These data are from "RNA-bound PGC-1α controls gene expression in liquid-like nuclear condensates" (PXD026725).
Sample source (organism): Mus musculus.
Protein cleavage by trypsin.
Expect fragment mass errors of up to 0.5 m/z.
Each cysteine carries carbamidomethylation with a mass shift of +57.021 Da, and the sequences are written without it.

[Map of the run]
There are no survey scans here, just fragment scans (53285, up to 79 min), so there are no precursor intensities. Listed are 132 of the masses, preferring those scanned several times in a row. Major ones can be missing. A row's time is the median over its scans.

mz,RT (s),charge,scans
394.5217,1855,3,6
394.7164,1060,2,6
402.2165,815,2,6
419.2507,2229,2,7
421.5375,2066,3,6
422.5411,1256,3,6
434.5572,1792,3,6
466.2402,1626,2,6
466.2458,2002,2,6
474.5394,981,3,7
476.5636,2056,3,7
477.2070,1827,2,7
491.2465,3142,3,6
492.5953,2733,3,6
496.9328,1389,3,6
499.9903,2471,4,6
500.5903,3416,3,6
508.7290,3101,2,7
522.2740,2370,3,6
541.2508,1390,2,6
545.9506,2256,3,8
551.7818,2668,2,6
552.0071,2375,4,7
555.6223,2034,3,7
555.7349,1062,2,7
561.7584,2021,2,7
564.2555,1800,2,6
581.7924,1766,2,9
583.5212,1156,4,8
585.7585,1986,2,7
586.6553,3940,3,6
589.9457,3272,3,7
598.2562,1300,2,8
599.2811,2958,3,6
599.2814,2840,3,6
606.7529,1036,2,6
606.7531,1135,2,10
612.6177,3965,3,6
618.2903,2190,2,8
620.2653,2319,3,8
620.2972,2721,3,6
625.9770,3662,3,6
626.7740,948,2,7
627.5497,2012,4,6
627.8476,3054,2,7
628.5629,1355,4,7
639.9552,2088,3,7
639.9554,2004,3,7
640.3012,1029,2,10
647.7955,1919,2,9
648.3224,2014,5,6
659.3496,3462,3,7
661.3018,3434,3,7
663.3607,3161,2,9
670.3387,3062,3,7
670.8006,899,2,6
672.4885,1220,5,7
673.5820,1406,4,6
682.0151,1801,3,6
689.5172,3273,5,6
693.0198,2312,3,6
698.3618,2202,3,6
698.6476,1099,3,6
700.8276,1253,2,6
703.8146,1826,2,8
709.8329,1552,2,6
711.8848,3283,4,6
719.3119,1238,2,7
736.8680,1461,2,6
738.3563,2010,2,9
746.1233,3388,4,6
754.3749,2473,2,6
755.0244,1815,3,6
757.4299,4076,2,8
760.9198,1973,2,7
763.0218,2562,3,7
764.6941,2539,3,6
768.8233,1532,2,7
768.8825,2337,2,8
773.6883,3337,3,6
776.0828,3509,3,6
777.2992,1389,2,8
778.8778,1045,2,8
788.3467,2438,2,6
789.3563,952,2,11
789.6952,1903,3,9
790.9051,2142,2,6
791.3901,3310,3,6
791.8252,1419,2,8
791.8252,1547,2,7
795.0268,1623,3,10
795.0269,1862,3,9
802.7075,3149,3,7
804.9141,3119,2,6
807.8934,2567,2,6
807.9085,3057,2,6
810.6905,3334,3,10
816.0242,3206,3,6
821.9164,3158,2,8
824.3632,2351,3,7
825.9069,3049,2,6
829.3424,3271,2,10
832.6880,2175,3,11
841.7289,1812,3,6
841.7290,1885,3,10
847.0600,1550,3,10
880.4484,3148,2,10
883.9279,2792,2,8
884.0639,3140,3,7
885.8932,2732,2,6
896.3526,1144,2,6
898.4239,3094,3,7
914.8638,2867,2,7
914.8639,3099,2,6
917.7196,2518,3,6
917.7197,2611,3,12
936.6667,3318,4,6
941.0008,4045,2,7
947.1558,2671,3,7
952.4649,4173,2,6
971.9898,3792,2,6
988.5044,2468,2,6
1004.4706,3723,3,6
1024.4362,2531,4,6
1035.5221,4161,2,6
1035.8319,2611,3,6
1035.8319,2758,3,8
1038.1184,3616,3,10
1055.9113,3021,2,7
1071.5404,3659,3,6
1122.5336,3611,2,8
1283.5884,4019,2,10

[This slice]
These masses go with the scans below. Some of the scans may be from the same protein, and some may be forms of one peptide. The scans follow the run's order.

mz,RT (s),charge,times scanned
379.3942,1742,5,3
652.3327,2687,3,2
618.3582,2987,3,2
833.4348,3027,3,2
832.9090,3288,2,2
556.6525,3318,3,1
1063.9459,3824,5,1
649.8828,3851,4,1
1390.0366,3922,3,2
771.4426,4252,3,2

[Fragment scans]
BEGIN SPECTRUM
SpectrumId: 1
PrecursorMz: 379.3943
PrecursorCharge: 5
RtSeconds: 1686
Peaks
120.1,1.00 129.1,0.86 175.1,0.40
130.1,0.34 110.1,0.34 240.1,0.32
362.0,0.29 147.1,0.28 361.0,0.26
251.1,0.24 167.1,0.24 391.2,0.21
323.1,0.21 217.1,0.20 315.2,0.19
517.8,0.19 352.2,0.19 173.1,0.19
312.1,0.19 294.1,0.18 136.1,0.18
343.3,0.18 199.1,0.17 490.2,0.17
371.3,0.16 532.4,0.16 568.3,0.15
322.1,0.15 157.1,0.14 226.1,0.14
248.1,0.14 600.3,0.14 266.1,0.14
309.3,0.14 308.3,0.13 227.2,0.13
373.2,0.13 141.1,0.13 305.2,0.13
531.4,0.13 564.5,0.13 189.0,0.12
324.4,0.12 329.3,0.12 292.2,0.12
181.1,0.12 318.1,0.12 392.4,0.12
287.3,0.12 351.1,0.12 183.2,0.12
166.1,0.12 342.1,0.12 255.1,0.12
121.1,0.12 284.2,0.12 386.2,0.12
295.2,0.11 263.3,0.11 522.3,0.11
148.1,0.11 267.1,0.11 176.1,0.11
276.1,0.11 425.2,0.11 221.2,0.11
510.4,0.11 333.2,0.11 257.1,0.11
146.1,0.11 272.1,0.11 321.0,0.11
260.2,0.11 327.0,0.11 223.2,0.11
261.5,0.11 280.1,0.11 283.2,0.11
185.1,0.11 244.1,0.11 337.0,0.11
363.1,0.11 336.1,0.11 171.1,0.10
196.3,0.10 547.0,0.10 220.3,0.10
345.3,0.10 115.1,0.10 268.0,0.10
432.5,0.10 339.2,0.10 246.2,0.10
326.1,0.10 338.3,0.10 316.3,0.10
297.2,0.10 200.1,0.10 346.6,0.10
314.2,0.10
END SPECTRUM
Proposed sequence: unknown

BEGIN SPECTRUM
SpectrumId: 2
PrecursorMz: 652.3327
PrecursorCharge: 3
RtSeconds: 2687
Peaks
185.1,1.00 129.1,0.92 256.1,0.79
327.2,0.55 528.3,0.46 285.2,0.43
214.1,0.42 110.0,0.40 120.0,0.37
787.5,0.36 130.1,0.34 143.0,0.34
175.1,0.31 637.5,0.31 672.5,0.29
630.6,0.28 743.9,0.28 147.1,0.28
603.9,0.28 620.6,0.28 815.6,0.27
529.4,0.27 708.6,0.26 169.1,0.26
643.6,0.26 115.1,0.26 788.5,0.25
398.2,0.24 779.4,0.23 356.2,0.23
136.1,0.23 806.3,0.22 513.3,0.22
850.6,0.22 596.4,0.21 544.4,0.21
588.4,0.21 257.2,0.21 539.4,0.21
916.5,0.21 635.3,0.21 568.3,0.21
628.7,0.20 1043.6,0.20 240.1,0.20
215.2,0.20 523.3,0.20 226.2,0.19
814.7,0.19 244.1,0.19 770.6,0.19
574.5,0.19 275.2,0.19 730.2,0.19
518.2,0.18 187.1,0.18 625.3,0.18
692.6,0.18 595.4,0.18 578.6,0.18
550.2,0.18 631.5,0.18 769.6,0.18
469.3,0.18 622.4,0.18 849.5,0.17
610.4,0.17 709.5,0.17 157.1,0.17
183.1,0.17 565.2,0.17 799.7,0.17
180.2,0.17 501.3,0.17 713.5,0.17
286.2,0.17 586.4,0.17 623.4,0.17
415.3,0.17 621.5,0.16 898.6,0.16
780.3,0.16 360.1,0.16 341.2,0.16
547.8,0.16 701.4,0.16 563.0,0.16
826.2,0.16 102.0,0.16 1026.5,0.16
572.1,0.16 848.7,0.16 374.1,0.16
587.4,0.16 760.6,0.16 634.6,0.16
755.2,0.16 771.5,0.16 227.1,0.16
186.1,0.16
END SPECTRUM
Proposed sequence: VNLEESTGVENSPAGARPK
Probability: 45%
Assigned peaks: 147.1 [y1] | 244.1 [y2] | 528.3 [y5] | 1026.5 [y10] | 214.1 [b2] | 327.2 [b3] | 630.6 [b12 2+] | 129.1 [y1-H2O] | 226.2 [y2-H2O]

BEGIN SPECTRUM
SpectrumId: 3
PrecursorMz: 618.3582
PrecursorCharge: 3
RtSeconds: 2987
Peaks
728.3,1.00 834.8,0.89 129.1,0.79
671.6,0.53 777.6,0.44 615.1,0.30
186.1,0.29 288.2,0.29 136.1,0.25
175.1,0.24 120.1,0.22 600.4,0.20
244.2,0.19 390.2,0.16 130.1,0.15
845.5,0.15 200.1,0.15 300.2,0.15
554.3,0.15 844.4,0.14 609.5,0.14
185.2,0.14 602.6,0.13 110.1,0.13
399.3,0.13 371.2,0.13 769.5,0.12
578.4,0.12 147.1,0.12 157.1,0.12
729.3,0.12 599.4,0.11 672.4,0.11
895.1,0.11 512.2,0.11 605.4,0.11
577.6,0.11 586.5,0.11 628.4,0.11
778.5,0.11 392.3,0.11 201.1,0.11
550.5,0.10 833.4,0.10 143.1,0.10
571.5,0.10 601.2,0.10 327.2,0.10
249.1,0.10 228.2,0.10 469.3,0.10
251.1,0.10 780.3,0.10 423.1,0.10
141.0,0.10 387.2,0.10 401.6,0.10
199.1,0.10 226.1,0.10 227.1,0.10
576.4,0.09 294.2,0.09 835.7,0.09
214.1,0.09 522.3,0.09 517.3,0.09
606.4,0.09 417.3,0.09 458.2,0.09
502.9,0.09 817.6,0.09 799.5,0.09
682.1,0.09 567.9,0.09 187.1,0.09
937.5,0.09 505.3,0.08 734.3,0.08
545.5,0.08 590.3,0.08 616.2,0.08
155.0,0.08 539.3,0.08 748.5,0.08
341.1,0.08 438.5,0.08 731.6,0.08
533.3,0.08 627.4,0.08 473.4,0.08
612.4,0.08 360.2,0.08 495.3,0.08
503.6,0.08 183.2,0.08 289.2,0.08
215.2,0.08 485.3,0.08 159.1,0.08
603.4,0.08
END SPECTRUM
Proposed sequence: GKNVILSSAAERPLEIR
Probability: 99%
Assigned peaks: 175.1 [y1] | 288.2 [y2] | 417.3 [y3] | 627.4 [y5] | 571.5 [y10 2+] | 615.1 [y11 2+] | 671.6 [y12 2+] | 728.3 [y13 2+] | 777.6 [y14 2+] | 834.8 [y15 2+] | 186.1 [b2] | 300.2 [b3] | 399.3 [b4] | 799.5 [b8] | 157.1 [y1-H2O] | 495.3 [b5-NH3]

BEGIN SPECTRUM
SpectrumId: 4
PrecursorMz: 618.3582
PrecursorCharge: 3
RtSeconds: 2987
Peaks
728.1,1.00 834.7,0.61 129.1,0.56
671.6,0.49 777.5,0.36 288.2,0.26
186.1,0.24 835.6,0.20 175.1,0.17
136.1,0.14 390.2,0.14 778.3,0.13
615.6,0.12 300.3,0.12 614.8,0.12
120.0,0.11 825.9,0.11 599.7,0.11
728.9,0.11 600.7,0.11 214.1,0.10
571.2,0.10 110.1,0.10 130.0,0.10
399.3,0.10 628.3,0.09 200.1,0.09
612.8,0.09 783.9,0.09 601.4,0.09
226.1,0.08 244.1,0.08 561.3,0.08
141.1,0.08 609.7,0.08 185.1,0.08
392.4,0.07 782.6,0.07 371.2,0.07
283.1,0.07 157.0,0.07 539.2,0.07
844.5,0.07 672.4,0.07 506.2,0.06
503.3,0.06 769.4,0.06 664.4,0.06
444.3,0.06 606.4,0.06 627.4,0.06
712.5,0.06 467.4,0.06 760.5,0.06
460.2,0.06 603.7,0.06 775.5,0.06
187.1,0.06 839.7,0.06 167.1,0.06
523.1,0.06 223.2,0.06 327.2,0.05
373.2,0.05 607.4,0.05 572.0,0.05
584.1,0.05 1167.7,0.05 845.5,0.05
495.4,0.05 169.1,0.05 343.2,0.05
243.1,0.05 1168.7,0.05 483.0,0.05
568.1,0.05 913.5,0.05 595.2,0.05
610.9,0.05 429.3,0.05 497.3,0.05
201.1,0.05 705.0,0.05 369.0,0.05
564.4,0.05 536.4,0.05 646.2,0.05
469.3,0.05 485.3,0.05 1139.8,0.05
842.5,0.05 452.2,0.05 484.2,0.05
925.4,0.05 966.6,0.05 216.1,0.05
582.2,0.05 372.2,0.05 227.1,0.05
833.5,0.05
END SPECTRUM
Same precursor as scan 3 and at about the same time. Shared peaks include scan 3's y2, y5, y10 2+, y11 2+, y12 2+, y13 2+, y14 2+ and y15 2+.
Proposed sequence: GKNVILSSAAERPLEIR
Probability: 99%
Assigned peaks: 175.1 [y1] | 288.2 [y2] | 627.4 [y5] | 571.2 [y10 2+] | 614.8 [y11 2+] | 671.6 [y12 2+] | 728.1 [y13 2+] | 777.5 [y14 2+] | 834.7 [y15 2+] | 599.7 [y16 3+] | 186.1 [b2] | 300.3 [b3] | 399.3 [b4] | 200.1 [b4 2+] | 712.5 [b7] | 783.9 [b15 2+] | 169.1 [b2-NH3] | 283.1 [b3-NH3] | 612.8 [prec-H2O 3+]

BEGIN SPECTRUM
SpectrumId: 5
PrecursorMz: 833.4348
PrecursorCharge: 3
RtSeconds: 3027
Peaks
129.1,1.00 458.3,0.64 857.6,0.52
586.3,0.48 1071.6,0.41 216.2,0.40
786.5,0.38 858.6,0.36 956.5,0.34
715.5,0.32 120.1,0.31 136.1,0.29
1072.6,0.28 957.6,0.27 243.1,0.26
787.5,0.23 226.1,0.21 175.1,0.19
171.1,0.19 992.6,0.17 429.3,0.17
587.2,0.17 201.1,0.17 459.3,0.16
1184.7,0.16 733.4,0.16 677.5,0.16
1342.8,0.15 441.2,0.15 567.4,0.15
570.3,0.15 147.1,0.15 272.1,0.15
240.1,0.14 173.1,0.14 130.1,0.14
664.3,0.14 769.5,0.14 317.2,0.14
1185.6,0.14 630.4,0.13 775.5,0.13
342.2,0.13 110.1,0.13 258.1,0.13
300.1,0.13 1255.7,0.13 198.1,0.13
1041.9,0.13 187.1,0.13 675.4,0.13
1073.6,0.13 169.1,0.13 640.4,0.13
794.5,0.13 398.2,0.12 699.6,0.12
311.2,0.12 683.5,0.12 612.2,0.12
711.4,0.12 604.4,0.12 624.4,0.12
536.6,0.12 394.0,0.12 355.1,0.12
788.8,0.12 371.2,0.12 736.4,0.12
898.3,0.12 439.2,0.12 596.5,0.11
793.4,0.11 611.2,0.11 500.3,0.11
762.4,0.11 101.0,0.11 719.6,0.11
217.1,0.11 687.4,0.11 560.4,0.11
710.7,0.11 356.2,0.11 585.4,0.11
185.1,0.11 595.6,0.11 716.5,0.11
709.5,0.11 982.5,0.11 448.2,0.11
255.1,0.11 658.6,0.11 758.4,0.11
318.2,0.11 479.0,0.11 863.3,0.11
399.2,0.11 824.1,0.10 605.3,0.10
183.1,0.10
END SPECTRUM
Proposed sequence: SKTVTSFYNQSAIDVAAEKPSVR
Probability: 99%
Assigned peaks: 175.1 [y1] | 458.3 [y4] | 586.3 [y5] | 715.5 [y6] | 786.5 [y7] | 857.6 [y8] | 956.5 [y9] | 1071.6 [y10] | 1184.7 [y11] | 1255.7 [y12] | 1342.8 [y13] | 216.2 [b2] | 317.2 [b3] | 604.4 [b6] | 198.1 [b2-H2O] | 300.1 [b3-NH3] | 500.3 [b5-NH3] | 120.1 [F immonium] | 136.1 [Y immonium] | 459.3 [y4 isotope] | 587.2 [y5 isotope] | 716.5 [y6 isotope] | 787.5 [y7 isotope] | 858.6 [y8 isotope] | 957.6 [y9 isotope] | 1072.6 [y10 isotope] | 1185.6 [y11 isotope]

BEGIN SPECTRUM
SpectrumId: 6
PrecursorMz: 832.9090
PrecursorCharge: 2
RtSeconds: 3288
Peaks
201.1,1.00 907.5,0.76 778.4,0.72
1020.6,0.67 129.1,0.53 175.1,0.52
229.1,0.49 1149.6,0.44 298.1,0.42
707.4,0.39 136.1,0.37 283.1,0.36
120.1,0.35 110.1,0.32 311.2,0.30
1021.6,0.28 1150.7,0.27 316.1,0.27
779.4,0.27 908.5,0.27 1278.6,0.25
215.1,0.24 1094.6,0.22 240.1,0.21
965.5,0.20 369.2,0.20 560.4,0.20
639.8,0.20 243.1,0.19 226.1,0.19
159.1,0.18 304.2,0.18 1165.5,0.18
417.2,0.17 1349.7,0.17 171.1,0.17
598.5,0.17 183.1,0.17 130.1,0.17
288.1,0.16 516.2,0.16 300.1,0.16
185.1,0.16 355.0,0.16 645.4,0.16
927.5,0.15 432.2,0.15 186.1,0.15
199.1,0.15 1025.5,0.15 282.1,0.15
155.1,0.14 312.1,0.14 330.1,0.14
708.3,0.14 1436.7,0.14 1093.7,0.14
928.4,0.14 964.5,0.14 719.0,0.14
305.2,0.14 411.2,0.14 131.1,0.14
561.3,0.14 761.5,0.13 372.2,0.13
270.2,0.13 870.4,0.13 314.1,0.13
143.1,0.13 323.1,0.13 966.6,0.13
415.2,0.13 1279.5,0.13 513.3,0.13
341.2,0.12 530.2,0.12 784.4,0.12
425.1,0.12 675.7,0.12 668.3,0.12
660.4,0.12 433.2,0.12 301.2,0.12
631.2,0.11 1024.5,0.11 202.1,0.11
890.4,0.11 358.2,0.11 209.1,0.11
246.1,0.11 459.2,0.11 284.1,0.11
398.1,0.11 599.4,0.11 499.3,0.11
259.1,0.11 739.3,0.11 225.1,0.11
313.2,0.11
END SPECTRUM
Proposed sequence: DLSAEELEAFQKER
Probability: 99%
Assigned peaks: 175.1 [y1] | 304.2 [y2] | 432.2 [y3] | 560.4 [y4] | 707.4 [y5] | 778.4 [y6] | 907.5 [y7] | 1020.6 [y8] | 1149.6 [y9] | 1278.6 [y10] | 639.8 [y10 2+] | 1349.7 [y11] | 1436.7 [y12] | 719.0 [y12 2+] | 229.1 [b2] | 316.1 [b3] | 516.2 [b5] | 645.4 [b6] | 415.2 [y3-NH3] | 890.4 [y7-NH3] | 298.1 [b3-H2O] | 369.2 [b4-H2O] | 201.1 [a2] | 288.1 [a3] | 120.1 [F immonium] | 708.3 [y5 isotope] | 779.4 [y6 isotope] | 908.5 [y7 isotope] | 1021.6 [y8 isotope] | 1150.7 [y9 isotope] | 1279.5 [y10 isotope]

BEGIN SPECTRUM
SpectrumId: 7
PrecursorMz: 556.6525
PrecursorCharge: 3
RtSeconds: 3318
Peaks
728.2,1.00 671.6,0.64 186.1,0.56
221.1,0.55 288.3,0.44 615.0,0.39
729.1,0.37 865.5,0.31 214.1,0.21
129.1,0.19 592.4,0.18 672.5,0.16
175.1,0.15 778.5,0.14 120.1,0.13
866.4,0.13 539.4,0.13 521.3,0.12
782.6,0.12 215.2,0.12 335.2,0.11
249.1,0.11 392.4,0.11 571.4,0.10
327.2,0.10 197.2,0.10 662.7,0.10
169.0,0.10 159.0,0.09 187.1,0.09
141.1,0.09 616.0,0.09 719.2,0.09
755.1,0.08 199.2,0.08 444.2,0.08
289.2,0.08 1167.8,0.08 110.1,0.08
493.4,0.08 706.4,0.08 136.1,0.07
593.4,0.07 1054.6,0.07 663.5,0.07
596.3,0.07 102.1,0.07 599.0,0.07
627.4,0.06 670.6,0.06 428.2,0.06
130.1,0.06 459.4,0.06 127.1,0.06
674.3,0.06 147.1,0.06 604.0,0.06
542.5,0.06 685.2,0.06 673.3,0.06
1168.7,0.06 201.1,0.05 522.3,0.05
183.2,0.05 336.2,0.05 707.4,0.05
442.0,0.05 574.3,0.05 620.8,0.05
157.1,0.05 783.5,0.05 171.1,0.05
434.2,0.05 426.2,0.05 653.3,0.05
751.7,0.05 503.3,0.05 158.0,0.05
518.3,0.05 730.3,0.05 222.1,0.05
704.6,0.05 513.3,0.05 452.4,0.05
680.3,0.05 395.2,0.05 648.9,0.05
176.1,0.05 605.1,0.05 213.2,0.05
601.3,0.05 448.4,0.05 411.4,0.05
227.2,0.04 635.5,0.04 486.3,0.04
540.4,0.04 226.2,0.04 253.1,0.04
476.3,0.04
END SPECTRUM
Relative to scan 3, this peptide measures about 185.12 Da lighter. Shared peaks include that scan's y1, y2, y5, y10 2+, y11 2+, y12 2+ and y13 2+. Moved by the same mass: scan 3's b4 to 214.1 (b2 here).
Proposed sequence: NVILSSAAERPLEIR
Probability: 99%
Assigned peaks: 175.1 [y1] | 288.3 [y2] | 627.4 [y5] | 392.4 [y6 2+] | 1054.6 [y9] | 571.4 [y10 2+] | 615.0 [y11 2+] | 671.6 [y12 2+] | 728.2 [y13 2+] | 214.1 [b2] | 327.2 [b3] | 521.3 [b10 2+] | 197.2 [b2-NH3] | 596.3 [b6-H2O] | 186.1 [a2]

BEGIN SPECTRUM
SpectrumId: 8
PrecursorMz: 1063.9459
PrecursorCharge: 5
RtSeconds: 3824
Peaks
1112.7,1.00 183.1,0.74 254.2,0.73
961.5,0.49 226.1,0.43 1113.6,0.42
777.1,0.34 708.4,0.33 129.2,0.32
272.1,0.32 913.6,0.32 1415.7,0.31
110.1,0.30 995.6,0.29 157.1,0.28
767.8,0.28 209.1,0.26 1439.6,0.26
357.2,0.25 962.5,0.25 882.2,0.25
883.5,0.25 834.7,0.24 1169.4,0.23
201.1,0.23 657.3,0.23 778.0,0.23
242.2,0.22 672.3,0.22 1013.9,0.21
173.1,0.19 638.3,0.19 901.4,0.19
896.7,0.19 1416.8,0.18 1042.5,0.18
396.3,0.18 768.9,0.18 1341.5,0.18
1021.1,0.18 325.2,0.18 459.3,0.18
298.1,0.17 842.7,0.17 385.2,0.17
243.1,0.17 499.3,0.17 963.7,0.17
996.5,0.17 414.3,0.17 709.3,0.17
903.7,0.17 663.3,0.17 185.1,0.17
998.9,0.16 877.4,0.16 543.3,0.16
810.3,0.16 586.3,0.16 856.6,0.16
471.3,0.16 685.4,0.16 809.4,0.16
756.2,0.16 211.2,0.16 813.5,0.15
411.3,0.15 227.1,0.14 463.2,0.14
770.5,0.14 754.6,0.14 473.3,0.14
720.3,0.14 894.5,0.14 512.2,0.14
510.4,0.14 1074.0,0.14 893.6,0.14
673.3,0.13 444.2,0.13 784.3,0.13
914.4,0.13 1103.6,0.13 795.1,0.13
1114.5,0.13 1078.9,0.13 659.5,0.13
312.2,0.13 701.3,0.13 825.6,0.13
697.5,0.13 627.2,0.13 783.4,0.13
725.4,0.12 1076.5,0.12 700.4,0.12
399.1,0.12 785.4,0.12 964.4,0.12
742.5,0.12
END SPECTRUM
Proposed sequence: not identified

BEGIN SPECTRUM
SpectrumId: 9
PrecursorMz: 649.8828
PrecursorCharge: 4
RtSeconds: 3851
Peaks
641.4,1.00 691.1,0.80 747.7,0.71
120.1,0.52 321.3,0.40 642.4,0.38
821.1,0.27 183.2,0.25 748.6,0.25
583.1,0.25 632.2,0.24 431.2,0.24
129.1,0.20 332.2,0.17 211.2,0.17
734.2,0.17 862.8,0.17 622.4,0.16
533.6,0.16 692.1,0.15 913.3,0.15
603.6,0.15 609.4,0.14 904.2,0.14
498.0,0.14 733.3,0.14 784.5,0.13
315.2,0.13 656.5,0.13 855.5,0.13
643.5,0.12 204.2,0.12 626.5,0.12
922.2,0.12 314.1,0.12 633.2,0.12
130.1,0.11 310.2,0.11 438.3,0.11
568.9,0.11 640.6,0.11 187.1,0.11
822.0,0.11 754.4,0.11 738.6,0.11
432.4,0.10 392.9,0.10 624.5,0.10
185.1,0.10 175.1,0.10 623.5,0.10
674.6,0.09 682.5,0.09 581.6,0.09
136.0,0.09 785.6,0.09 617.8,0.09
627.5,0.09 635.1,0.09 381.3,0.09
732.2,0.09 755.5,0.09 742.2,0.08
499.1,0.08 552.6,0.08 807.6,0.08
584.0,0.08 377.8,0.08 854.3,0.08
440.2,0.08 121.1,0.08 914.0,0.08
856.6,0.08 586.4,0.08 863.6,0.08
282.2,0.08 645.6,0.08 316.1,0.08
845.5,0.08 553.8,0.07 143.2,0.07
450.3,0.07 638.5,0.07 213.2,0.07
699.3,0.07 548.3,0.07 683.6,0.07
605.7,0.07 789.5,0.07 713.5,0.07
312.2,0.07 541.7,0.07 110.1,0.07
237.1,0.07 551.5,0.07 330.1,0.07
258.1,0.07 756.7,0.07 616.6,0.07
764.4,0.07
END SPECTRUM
Proposed sequence: KREIEKPIAVSELFTTLPIVQGK
Probability: 99%
Assigned peaks: 204.2 [y2] | 332.2 [y3] | 431.2 [y4] | 641.4 [y6] | 321.3 [y6 2+] | 754.4 [y7] | 377.8 [y7 2+] | 855.5 [y8] | 143.2 [b2 2+] | 656.5 [b5] | 784.5 [b6] | 392.9 [b6 2+] | 498.0 [b8 2+] | 533.6 [b9 2+] | 583.1 [b10 2+] | 626.5 [b11 2+] | 691.1 [b12 2+] | 747.7 [b13 2+] | 821.1 [b14 2+] | 922.2 [b16 2+] | 129.1 [y1-H2O] | 187.1 [y2-NH3] | 315.2 [y3-NH3] | 120.1 [F immonium] | 642.4 [y6 isotope] | 856.6 [y8 isotope]

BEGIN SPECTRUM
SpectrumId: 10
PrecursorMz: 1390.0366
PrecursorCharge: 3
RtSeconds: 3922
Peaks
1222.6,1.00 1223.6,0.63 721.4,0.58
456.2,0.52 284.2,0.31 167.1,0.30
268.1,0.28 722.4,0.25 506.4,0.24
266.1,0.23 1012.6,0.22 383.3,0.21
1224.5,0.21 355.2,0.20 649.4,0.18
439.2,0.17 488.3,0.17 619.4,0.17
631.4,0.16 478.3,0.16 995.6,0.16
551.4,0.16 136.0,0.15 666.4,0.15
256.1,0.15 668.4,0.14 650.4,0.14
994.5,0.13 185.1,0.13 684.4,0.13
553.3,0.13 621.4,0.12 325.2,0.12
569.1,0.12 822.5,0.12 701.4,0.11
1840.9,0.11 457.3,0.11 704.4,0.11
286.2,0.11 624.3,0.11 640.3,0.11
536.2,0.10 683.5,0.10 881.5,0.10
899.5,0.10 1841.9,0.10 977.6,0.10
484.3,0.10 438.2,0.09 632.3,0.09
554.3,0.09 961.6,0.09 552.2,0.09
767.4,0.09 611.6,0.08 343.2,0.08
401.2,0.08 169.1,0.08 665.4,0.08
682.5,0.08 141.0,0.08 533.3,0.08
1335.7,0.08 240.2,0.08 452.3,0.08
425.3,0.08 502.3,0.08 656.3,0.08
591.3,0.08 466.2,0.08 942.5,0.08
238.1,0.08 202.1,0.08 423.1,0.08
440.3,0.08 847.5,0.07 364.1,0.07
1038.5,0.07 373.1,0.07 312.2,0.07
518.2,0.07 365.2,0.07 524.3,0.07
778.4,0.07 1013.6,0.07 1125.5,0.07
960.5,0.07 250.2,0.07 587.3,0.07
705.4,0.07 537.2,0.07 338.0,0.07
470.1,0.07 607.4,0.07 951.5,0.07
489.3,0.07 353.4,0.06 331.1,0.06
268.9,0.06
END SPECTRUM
Proposed sequence: no peptide assigned

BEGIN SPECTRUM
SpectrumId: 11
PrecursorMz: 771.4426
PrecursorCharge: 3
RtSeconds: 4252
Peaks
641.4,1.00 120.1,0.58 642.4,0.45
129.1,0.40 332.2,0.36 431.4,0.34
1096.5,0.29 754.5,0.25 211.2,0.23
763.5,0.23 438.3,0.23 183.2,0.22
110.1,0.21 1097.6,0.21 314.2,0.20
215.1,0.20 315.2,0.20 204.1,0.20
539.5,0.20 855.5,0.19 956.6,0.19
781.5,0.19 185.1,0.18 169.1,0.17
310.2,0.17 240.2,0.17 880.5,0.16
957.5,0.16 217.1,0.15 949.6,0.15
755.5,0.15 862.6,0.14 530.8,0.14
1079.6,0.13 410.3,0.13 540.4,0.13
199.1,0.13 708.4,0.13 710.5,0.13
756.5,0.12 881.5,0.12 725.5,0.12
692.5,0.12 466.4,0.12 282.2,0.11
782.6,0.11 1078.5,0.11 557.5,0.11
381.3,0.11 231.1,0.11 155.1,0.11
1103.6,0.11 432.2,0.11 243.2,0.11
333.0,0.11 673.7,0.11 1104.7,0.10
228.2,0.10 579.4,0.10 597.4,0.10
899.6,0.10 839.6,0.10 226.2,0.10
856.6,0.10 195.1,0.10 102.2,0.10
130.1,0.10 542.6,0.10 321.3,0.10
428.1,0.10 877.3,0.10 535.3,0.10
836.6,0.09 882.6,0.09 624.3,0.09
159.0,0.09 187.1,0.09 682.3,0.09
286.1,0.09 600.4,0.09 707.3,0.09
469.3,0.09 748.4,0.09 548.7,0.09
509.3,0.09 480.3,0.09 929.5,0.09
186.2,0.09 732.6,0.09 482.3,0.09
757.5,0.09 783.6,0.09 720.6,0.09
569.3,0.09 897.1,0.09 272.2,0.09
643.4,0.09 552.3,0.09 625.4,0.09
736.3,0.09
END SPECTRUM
Compared with scan 9, this peptide measures about 284.20 Da lighter. The peaks in common include scan 9's y2, y3, y4, y6, y7 and y8.
Proposed sequence: EIEKPIAVSELFTTLPIVQGK
Probability: 99%
Assigned peaks: 204.1 [y2] | 332.2 [y3] | 431.4 [y4] | 641.4 [y6] | 754.5 [y7] | 855.5 [y8] | 956.6 [y9] | 1103.6 [y10] | 552.3 [y10 2+] | 243.2 [b2] | 710.5 [b6] | 781.5 [b7] | 880.5 [b8] | 1096.5 [b10] | 836.6 [b15 2+] | 129.1 [y1-H2O] | 314.2 [y3-H2O] | 624.3 [y6-NH3] | 949.6 [b9-H2O] | 215.1 [a2] | 120.1 [F immonium] | 432.2 [y4 isotope] | 642.4 [y6 isotope] | 755.5 [y7 isotope] | 782.6 [b7 isotope] | 856.6 [y8 isotope] | 1097.6 [b10 isotope]

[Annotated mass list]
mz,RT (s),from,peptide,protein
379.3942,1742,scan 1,unknown,-
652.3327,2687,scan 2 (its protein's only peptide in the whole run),VNLEESTGVENSPAGARPK (only a guess),"Scfd1, if the peptide is right (rests on one peptide)"
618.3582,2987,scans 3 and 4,GKNVILSSAAERPLEIR,Rpp30
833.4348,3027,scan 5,SKTVTSFYNQSAIDVAAEKPSVR,Bckdk
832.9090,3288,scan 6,DLSAEELEAFQKER,Mrpl11
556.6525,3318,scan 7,NVILSSAAERPLEIR,Rpp30
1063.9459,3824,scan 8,unknown,-
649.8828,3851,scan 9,KREIEKPIAVSELFTTLPIVQGK,Rpp30
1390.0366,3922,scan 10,unknown,-
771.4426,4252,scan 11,EIEKPIAVSELFTTLPIVQGK,Rpp30

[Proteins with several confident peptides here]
- Scans 3, 4, 7, 9 and 11: 4 peptides of Ribonuclease P protein subunit p30 (Rpp30, O88796). These scans cover residues 45-67 and 182-198 of its 268 residues.